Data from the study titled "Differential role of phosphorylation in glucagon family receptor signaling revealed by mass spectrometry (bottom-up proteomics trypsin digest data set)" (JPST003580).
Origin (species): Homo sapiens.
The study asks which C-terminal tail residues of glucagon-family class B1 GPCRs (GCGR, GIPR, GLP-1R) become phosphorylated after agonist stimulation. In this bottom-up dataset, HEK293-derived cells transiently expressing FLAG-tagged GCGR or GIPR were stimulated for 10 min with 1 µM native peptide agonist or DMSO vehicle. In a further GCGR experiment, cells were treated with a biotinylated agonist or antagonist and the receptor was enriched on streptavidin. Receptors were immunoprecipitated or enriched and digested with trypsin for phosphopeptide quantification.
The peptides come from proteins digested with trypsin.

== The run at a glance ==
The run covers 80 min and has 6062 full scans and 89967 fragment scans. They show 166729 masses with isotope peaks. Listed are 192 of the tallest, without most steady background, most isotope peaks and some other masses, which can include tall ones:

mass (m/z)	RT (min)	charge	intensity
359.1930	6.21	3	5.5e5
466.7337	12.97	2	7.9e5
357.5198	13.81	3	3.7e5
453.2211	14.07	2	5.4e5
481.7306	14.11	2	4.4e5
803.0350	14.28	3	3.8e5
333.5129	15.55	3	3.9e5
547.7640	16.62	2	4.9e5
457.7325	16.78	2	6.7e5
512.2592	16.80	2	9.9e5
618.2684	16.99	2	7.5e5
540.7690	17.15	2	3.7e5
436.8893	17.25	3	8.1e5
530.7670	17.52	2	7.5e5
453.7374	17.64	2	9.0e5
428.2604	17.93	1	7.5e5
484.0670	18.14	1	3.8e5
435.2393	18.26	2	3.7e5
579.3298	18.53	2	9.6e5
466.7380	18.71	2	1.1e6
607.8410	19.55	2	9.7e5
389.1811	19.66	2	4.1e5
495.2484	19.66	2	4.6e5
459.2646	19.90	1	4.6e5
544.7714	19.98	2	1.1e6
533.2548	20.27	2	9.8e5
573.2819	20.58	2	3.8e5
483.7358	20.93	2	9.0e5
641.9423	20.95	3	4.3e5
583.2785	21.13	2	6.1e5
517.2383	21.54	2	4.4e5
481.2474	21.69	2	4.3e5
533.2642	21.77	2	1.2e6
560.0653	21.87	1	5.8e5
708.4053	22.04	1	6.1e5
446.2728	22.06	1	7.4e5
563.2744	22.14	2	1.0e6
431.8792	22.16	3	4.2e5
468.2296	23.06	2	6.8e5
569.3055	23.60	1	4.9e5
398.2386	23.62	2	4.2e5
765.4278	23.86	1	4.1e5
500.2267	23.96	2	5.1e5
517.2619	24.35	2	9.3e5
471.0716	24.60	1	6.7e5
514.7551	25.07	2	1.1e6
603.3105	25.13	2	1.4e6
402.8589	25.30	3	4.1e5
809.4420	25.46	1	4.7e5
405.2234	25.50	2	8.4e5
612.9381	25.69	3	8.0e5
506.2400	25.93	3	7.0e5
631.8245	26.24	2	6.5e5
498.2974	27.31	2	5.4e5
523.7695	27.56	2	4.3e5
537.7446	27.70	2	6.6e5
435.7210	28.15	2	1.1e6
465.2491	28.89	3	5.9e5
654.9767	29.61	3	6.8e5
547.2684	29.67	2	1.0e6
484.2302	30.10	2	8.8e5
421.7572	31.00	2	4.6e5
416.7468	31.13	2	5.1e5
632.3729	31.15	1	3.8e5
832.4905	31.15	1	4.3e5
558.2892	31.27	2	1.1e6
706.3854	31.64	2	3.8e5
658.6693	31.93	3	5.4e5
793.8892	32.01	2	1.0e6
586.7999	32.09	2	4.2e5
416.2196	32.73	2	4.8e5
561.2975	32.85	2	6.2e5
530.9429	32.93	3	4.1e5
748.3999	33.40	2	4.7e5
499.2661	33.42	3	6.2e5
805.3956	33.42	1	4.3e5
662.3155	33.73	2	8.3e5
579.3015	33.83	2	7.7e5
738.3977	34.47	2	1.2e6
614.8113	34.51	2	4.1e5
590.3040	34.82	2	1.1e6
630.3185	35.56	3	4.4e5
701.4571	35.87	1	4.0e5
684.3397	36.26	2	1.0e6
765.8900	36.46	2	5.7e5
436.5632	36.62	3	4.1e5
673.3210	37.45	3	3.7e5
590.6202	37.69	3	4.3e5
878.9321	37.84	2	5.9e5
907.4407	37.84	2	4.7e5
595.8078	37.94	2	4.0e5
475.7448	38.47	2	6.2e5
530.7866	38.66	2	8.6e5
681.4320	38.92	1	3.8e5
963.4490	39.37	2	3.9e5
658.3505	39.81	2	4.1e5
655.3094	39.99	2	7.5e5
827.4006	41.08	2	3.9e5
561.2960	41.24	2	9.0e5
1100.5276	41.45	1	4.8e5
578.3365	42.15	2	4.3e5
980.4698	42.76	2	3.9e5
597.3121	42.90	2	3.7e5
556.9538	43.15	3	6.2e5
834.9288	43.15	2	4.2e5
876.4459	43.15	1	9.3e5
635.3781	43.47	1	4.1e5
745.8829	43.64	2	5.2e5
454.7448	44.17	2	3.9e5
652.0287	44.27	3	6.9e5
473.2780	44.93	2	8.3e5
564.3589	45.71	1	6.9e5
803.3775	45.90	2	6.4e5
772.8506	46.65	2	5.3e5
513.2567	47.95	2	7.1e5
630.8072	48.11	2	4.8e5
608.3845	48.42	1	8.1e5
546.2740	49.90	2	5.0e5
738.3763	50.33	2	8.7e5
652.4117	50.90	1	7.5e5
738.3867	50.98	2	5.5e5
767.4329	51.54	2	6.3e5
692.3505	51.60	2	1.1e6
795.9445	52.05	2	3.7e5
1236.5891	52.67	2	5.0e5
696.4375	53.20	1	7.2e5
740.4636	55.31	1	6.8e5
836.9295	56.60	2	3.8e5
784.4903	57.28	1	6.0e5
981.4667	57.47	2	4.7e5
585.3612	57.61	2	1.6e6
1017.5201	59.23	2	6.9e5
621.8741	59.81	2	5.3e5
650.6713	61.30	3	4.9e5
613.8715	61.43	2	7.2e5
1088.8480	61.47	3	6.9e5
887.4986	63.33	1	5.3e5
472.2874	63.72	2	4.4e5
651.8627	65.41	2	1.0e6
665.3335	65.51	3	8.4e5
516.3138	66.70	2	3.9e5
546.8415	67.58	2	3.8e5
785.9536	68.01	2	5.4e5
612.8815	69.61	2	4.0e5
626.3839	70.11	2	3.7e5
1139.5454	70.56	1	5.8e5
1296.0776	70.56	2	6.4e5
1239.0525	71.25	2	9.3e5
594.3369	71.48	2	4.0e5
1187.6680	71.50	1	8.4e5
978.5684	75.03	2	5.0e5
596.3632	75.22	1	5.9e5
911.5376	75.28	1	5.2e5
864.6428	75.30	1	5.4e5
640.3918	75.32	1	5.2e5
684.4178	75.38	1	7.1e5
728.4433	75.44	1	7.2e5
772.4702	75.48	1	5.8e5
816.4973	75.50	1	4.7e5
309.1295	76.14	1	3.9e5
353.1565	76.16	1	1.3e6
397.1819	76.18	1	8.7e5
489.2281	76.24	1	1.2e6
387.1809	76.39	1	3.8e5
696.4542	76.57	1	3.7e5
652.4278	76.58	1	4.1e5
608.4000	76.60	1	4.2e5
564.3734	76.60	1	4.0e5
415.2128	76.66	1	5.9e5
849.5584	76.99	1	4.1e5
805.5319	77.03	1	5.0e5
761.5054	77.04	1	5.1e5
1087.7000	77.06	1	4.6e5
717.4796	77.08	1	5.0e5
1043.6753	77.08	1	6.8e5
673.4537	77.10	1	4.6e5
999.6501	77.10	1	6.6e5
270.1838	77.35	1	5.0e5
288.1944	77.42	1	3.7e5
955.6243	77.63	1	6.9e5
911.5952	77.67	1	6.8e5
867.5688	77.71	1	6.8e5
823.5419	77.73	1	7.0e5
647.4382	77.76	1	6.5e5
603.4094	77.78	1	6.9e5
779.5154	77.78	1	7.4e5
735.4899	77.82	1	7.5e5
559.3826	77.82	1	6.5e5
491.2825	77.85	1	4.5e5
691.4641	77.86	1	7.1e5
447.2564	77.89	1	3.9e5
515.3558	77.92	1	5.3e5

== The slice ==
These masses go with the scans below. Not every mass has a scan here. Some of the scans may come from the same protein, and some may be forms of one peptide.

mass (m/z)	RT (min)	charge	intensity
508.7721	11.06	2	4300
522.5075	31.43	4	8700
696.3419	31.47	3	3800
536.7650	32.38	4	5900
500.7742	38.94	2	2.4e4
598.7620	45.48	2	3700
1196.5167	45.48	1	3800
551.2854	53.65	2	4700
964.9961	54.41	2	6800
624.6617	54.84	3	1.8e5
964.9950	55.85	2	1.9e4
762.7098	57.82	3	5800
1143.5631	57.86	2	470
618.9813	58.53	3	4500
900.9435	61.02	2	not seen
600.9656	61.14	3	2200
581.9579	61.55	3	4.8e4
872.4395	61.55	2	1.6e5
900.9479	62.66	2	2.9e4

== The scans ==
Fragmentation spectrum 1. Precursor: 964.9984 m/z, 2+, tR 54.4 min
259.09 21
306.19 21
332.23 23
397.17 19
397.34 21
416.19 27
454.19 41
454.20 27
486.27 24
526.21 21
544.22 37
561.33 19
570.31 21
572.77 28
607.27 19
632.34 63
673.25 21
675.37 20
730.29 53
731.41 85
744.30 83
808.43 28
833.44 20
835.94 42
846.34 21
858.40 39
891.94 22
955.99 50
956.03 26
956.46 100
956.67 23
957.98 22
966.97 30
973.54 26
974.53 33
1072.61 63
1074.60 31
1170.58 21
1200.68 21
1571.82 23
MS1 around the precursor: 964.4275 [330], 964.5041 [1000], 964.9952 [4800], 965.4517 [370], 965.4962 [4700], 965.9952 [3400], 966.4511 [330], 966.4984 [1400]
Peptide candidates: {"EEVGEEAIVELVE(cam)NGKK": 0.50, "EEVGEEAIVELVENGK(cam)K": 0.20}
These differ only in where the modification sits.
Source protein: Myosin-9 (MYH9, P35579), if the peptide is right
Annotated peaks (top candidate):
956.46 b9+
731.41 y6+
744.30 b7+
1072.61 y9+
632.34 y5+
955.99 p-H2O++
835.94 y15++
544.22 b5+
973.54 y8+
332.23 y3+
1571.82 y14+
891.94 b16++
526.21 b5-H2O+
259.09 b2+
397.17 b4-H2O+

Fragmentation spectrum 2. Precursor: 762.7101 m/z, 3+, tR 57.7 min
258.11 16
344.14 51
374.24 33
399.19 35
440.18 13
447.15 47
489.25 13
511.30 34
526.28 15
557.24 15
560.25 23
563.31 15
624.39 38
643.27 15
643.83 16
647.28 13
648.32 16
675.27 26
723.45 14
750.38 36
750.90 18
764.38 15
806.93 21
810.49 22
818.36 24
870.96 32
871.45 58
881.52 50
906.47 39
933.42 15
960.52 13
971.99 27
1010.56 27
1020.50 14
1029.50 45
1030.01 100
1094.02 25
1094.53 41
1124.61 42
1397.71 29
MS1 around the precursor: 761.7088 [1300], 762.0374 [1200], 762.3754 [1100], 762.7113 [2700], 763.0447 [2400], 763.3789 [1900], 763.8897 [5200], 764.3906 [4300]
Peptide candidates: {"VEDMAELTC(cam)LNEASVLHNLK": 0.99}
Source protein: Myosin-9 (MYH9, P35579) (or a close relative)
Annotated peaks:
1030.01 y18++ 13C
344.14 b3+
881.52 y8+
447.15 int. EDMA
1029.50 y18++
1124.61 y10+
1094.53 y19++ 13C
906.47 y16++
624.39 y5+
511.30 y4+
374.24 y3+
870.96 y15++
1397.71 y12+
971.99 y17++
1010.56 y9+
675.27 b6+
1094.02 y19++
810.49 y7+
1020.50 y18-H2O++
723.45 y6+

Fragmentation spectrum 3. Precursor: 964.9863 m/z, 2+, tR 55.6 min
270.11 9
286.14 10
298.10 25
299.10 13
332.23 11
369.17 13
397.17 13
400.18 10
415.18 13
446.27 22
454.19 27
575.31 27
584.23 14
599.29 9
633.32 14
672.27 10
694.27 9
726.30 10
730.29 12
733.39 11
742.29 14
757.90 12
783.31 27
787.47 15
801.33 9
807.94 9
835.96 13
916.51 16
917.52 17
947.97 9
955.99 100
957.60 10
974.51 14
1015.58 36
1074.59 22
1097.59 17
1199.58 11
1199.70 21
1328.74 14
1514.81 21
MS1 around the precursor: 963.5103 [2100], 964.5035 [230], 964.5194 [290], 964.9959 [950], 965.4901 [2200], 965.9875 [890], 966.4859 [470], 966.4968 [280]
Peptide candidates: {"(cam)-EEVGEEAIVELVENGKK": 0.25, "EE(cam)VGEEAIVELVENGKK": 0.05, "E(cam)EVGEEAIVELVENGKK": 0.05}
These differ only in where the modification sits.
Source protein: Myosin-9 (MYH9, P35579), if the peptide is right
Annotated peaks (top candidate):
955.99 p-H2O++
1015.58 y9+
783.31 b7-H2O+
575.31 y5+
454.19 b4-H2O+
298.10 b2-H2O+
446.27 y4+
1199.70 y11+
1514.81 y14+
917.52 y8+ 13C
916.51 y8+
787.47 y7+
1328.74 y12+
397.17 b3-H2O+
415.18 b3+
757.90 y14++
730.29 b6+
332.23 y3+
286.14 int. EVG
801.33 b7+

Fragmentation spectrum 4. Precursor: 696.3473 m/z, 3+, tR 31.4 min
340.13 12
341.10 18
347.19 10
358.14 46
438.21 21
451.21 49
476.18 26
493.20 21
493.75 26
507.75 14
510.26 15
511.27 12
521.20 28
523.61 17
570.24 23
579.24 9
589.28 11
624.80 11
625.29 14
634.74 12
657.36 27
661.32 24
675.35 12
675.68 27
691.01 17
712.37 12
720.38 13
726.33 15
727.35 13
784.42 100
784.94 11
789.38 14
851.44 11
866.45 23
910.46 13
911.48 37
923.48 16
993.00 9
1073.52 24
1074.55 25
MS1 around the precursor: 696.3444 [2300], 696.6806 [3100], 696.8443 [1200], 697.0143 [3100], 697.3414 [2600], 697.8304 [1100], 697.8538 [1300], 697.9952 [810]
Peptide candidates: {"RHEM(ox)PPHIYAITDTAYR": 0.98}
Source protein: Myosin-9 (MYH9, P35579)
Annotated peaks:
451.21 b7++
1073.52 y9+
570.24 b4+
510.26 y4+
726.33 y6+
789.38 b13++
507.75 b8++
625.29 y5+
910.46 y8+
624.80 b10++
589.28 b9++

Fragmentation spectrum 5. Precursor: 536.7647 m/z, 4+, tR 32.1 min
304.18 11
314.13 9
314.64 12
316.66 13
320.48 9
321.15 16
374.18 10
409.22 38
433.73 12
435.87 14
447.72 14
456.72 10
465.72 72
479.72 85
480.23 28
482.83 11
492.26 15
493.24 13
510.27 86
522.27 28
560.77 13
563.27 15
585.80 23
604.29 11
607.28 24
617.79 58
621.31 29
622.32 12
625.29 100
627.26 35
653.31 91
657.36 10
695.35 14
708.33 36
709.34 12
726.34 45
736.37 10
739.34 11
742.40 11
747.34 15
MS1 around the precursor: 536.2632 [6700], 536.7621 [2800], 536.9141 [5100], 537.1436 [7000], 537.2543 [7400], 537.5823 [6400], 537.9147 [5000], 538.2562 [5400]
Peptide candidates: {"(cam)-RHEM(ox)PPHIYAITDTAYR": 0.45, "RH(cam)EM(ox)PPHIYAITDTAYR": 0.20, "RHE(cam)M(ox)PPHIYAITDTAYR": 0.05}
These differ only in where the modification sits.
Source protein: Myosin-9 (MYH9, P35579), if the peptide is right
Annotated peaks (top candidate):
625.29 y5+
653.31 b10++
510.27 y4+
479.72 b7++
617.79 b9++
726.34 y6+
409.22 y3+
708.33 y6-H2O+
627.26 b4+
480.23 b3+
607.28 y5-H2O+
321.15 y2-NH3+
563.27 b4-CH4SO+
492.26 y4-H2O+
435.87 b10+++
493.24 y4-NH3+

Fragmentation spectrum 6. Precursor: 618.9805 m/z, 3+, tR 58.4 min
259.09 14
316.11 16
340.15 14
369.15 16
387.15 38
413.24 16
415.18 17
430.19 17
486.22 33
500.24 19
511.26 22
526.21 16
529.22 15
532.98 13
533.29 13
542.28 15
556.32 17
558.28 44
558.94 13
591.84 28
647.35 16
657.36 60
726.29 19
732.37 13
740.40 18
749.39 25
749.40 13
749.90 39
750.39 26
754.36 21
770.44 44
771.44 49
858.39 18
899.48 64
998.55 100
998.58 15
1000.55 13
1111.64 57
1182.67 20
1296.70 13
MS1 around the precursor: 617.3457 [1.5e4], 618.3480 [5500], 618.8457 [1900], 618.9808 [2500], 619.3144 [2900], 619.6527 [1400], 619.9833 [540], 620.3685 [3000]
Peptide candidates: {"EEVGEEAIVELVEN(-nh3)GKK": 0.70}
Source protein: Myosin-9 (MYH9, P35579), if the peptide is right
Annotated peaks:
998.55 y9+
899.48 y8+
657.36 y6+
1111.64 y10+
558.28 y5+
770.44 y7+
387.15 int. GEEA
591.84 y11++
749.39 y14++
1182.67 y11+
726.29 b7-H2O+
740.40 y14-H2O++
556.32 y10++
415.18 b4+
647.35 y12-H2O++
526.21 b5-H2O+
316.11 int. GEE
413.24 int. EAIV
259.09 b2+
340.15 b3-H2O+

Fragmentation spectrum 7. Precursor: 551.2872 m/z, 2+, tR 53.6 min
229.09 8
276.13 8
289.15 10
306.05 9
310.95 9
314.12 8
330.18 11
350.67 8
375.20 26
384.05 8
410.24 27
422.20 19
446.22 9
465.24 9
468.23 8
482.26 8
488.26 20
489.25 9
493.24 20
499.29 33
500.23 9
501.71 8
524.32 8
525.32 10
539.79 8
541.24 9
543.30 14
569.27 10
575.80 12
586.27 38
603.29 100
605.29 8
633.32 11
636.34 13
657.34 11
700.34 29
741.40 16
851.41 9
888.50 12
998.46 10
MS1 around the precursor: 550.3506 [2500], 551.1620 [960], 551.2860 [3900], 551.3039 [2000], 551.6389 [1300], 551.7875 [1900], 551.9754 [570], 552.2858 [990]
Peptide candidates: {"NFINNPLAQA": 0.99}
Source protein: Myosin-9 (MYH9, P35579)
Annotated peaks:
603.29 b5+
586.27 b5-NH3+
499.29 y5+
700.34 b6+
375.20 b3+
289.15 y3+
482.26 y5-NH3+
229.09 int. NN

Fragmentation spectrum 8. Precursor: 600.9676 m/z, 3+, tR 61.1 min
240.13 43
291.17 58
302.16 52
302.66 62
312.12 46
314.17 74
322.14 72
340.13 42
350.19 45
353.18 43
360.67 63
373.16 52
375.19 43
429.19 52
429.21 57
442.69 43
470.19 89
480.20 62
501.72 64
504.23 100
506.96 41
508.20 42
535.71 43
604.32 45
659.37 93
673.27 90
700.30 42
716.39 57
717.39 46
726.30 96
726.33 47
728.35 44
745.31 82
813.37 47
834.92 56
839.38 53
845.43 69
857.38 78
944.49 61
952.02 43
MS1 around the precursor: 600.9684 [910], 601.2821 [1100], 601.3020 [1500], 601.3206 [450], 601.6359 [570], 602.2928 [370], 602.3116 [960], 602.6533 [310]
Peptide candidates: {"EEVGEEAIVELVE(cam)NGK": 0.20, "EEVGEEAIVE(cam)LVENGK": 0.05, "EEVGEEAIVELVENGK(cam)": 0.05}
These differ only in where the modification sits.
Source protein: Myosin-9 (MYH9, P35579), if the peptide is right
Annotated peaks (top candidate):
504.23 y4+
726.30 b7-H2O+
673.27 b6+
857.38 b8+
314.17 int. EAI
845.43 y7+
944.49 y8+
716.39 y6+
839.38 b8-H2O+
302.16 y5++
350.19 y6-NH3++

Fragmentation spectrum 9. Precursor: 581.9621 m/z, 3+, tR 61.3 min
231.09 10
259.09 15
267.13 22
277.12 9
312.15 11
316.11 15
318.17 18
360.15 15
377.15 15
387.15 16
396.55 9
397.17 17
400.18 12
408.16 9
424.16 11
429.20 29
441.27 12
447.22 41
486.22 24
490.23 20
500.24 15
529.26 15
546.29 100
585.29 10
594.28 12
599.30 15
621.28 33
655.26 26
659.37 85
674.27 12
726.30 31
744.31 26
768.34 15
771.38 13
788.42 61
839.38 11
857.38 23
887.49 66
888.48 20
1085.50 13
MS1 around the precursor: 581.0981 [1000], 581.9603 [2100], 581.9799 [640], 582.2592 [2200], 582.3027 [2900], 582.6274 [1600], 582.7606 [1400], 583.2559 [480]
Peptide candidates: {"EEVGEEAIVELVENGK": 0.99}
Source protein: Myosin-9 (MYH9, P35579)
Annotated peaks:
546.29 y5+
659.37 y6+
887.49 y8+
788.42 y7+
447.22 y4+
726.30 b7-H2O+
744.31 b7+
655.26 b6-H2O+
857.38 b8+
318.17 y3+
397.17 b4-H2O+
316.11 int. GEE
529.26 y5-NH3+
259.09 b2+
1085.50 b10+
771.38 y7-NH3+
441.27 int. VELV
839.38 b8-H2O+
231.09 a2+

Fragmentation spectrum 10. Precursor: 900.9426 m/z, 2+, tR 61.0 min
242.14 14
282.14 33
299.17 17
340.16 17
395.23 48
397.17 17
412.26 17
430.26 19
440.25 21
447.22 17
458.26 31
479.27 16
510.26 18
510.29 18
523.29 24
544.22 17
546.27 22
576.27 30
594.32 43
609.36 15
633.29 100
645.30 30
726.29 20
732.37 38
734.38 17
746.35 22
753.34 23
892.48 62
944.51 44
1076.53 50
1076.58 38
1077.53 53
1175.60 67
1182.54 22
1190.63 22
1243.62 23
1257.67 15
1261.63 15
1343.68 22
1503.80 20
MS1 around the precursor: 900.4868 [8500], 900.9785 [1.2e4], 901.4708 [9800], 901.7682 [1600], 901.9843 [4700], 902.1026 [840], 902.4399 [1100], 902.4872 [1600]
Peptide candidates: {"EEVGEEAIVE(cam)LVENGK": 0.35}
Source protein: Myosin-9 (MYH9, P35579), if the peptide is right
Annotated peaks:
944.51 y8+
726.29 b7-H2O+
544.22 b5+
397.17 b4-H2O+
447.22 y4+
1257.67 y11+

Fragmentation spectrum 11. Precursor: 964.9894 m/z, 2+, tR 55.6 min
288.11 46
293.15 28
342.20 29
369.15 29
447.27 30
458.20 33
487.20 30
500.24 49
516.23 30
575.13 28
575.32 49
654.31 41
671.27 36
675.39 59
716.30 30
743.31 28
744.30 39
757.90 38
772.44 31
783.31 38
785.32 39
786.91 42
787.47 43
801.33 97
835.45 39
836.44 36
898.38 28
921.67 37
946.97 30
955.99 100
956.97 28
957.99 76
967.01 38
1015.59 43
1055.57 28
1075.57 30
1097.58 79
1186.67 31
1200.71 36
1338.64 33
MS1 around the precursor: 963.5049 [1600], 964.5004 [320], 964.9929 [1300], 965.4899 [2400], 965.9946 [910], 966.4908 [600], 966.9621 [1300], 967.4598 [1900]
Peptide candidates: {"(cam)-EEVGEEAIVELVENGKK": 0.25, "EE(cam)VGEEAIVELVENGKK": 0.05, "E(cam)EVGEEAIVELVENGKK": 0.05}
These differ only in where the modification sits.
Source protein: Myosin-9 (MYH9, P35579), if the peptide is right
Annotated peaks (top candidate):
955.99 p-H2O++
801.33 b7+
575.32 y5+
787.47 y7+
1015.59 y9+
757.90 y14++
783.31 b7-H2O+
342.20 int. IVE

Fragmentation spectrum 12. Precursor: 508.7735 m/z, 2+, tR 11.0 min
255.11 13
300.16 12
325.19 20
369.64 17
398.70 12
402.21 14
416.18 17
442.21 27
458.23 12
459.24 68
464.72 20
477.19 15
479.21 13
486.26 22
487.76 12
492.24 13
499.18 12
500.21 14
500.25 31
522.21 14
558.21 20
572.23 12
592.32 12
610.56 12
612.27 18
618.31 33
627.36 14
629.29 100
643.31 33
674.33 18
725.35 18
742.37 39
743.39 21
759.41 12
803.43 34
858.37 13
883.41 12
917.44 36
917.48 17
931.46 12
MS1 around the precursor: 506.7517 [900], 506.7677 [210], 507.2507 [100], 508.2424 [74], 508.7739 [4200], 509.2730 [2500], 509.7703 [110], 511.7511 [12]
Peptide candidates: {"VNK(cam)DDIQK": 0.55, "VNKD(cam)DIQK": 0.10, "VNKDD(cam)IQK": 0.10}
These differ only in where the modification sits.
Source protein: Myosin-9 (MYH9, P35579) (or a close relative), if the peptide is right
Annotated peaks (top candidate):
629.29 b5+
459.24 y7++
742.37 b6+
803.43 y6+
618.31 y5+
500.25 p-NH3++
486.26 y4-NH3+
725.35 b6-NH3+
612.27 b5-NH3+
917.48 y7+
416.18 int. K(cam)DD
402.21 y6++

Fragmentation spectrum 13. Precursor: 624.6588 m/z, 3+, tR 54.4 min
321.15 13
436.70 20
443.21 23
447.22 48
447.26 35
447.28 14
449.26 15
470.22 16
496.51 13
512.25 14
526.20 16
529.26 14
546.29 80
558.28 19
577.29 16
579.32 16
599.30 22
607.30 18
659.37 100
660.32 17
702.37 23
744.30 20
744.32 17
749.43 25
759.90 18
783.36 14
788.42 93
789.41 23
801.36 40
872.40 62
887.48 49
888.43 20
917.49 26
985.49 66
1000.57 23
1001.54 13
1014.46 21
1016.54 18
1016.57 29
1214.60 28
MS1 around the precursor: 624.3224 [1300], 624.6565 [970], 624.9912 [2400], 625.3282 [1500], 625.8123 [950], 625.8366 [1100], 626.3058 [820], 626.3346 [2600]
Compared with scan 9, the neutral mass is about 128.09 Da heavier. Recurring here: scan 9's y4+, y5+, y6+, y7+ and y8+. Moved by the same mass: that scan's b7+ to 872.40 (b8+ here), b8+ to 985.49 (b9+ here).
Peptide candidates: {"KEEVGEEAIVELVENGK": 0.90}
Source protein: Myosin-9 (MYH9, P35579)
Annotated peaks:
659.37 y6+
788.42 y7+
546.29 y5+
985.49 b9+
872.40 b8+
887.48 y8+
447.22 y4+
801.36 b7+
1000.57 y9+
443.21 int. EEAI
436.70 b8++
607.30 b11++
783.36 b7-H2O+
529.26 y5-NH3+

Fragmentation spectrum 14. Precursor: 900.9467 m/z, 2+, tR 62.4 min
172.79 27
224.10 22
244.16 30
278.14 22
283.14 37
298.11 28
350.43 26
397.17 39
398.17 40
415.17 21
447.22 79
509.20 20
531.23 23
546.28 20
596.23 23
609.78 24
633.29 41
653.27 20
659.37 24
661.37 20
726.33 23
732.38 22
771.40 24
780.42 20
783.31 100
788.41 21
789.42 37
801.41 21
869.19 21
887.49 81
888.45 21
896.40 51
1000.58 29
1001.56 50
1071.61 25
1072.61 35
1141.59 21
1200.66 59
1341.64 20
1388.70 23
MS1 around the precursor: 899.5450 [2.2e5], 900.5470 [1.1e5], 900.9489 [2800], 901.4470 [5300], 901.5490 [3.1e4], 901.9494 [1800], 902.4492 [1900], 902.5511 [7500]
Peptide candidates: {"EE(cam)VGEEAIVELVENGK": 0.35, "E(cam)EVGEEAIVELVENGK": 0.30, "(cam)-EEVGEEAIVELVENGK": 0.10}
These differ only in where the modification sits.
Source protein: Myosin-9 (MYH9, P35579), if the peptide is right
Annotated peaks (top candidate):
783.31 b7-H2O+
887.49 y8+
447.22 y4+
1200.66 y11+
896.40 b8-H2O+
397.17 b3-H2O+
1000.58 y9+
298.11 b2-H2O+
1071.61 y10+
659.37 y6+
771.40 y7-NH3+
788.41 y7+
415.17 b3+

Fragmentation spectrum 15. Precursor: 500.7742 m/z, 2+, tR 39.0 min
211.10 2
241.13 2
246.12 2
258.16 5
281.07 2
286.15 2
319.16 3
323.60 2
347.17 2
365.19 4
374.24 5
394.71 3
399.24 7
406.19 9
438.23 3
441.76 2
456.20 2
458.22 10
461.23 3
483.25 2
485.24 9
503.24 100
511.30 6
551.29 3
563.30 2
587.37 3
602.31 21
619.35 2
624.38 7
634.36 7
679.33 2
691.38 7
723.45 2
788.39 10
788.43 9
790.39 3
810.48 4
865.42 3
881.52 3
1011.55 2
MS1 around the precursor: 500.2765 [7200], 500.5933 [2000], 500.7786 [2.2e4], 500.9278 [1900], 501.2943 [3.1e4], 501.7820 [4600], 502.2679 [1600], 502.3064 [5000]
Peptide candidates: {"LVWVPSD(cam)K": 0.70}
Source protein: Myosin-9 (MYH9, P35579), if the peptide is right
Annotated peaks:
503.24 y4+
602.31 y5+
788.39 y6+
406.19 y3+
485.24 y4-H2O+
399.24 b3+
258.16 int. VW-CO
319.16 y2+
286.15 int. VW

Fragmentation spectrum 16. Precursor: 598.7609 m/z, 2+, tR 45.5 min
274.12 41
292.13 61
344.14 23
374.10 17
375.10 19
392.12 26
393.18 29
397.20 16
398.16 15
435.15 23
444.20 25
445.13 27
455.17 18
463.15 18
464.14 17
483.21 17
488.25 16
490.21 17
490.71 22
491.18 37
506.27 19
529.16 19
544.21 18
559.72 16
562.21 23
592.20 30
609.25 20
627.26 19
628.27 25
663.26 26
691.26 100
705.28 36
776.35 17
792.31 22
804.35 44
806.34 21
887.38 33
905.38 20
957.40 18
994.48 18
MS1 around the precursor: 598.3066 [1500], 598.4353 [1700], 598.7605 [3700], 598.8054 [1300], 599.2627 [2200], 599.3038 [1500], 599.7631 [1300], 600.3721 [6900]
Peptide candidates: {"VEDM(ox)AELTC(cam)L": 0.99}
Source protein: Myosin-9 (MYH9, P35579) (or a close relative)
Annotated peaks:
691.26 b6+
292.13 y2+
804.35 b7+
274.12 y2-H2O+
491.18 b4+
887.38 b8-H2O+
393.18 y3+
663.26 a6+
562.21 b5+
344.14 b3+
905.38 b8+
627.26 b6-CH4SO+
506.27 y4+
463.15 int. EDM(ox)A
544.21 b5-H2O+
776.35 a7+
488.25 y4-H2O+

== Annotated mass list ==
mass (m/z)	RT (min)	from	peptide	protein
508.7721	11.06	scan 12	VNK(cam)DDIQK (uncertain)	MYH9 (or a close relative), if the peptide is right
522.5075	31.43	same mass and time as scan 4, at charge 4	RHEM(ox)PPHIYAITDTAYR	MYH9
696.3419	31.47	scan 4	RHEM(ox)PPHIYAITDTAYR	MYH9
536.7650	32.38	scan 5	(cam)-RHEM(ox)PPHIYAITDTAYR (only a guess)	MYH9, if the peptide is right
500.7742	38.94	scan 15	LVWVPSD(cam)K (uncertain)	MYH9, if the peptide is right
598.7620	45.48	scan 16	VEDM(ox)AELTC(cam)L	MYH9 (or a close relative)
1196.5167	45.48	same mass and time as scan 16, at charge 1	VEDM(ox)AELTC(cam)L	MYH9 (or a close relative)
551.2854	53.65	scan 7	NFINNPLAQA	MYH9
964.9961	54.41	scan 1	EEVGEEAIVELVE(cam)NGKK (only a guess)	MYH9, if the peptide is right
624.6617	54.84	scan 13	KEEVGEEAIVELVENGK	MYH9
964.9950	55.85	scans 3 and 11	(cam)-EEVGEEAIVELVENGKK (only a guess)	MYH9, if the peptide is right
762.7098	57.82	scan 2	VEDMAELTC(cam)LNEASVLHNLK	MYH9 (or a close relative)
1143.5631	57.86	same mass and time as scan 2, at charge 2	VEDMAELTC(cam)LNEASVLHNLK	MYH9 (or a close relative)
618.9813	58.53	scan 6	EEVGEEAIVELVEN(-nh3)GKK (uncertain)	MYH9, if the peptide is right
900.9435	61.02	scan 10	EEVGEEAIVE(cam)LVENGK (only a guess)	MYH9, if the peptide is right
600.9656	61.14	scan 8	EEVGEEAIVELVE(cam)NGK (only a guess)	MYH9, if the peptide is right
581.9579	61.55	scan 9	EEVGEEAIVELVENGK	MYH9
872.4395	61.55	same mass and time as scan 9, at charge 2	EEVGEEAIVELVENGK	MYH9
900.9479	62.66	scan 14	EE(cam)VGEEAIVELVENGK (only a guess)	MYH9, if the peptide is right

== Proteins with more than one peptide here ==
- Scans 2, 4, 7, 9, 13 and 16: 6 peptides of Myosin-9 (MYH9, P35579). These scans cover residues 15-24, 47-63, 83-102 and 143-159 of its 1960 residues. 2 of the peptides could also come from a close relative. Scans 1, 3, 5, 6, 8, 10, 11, 12, 14 and 15 may belong here too.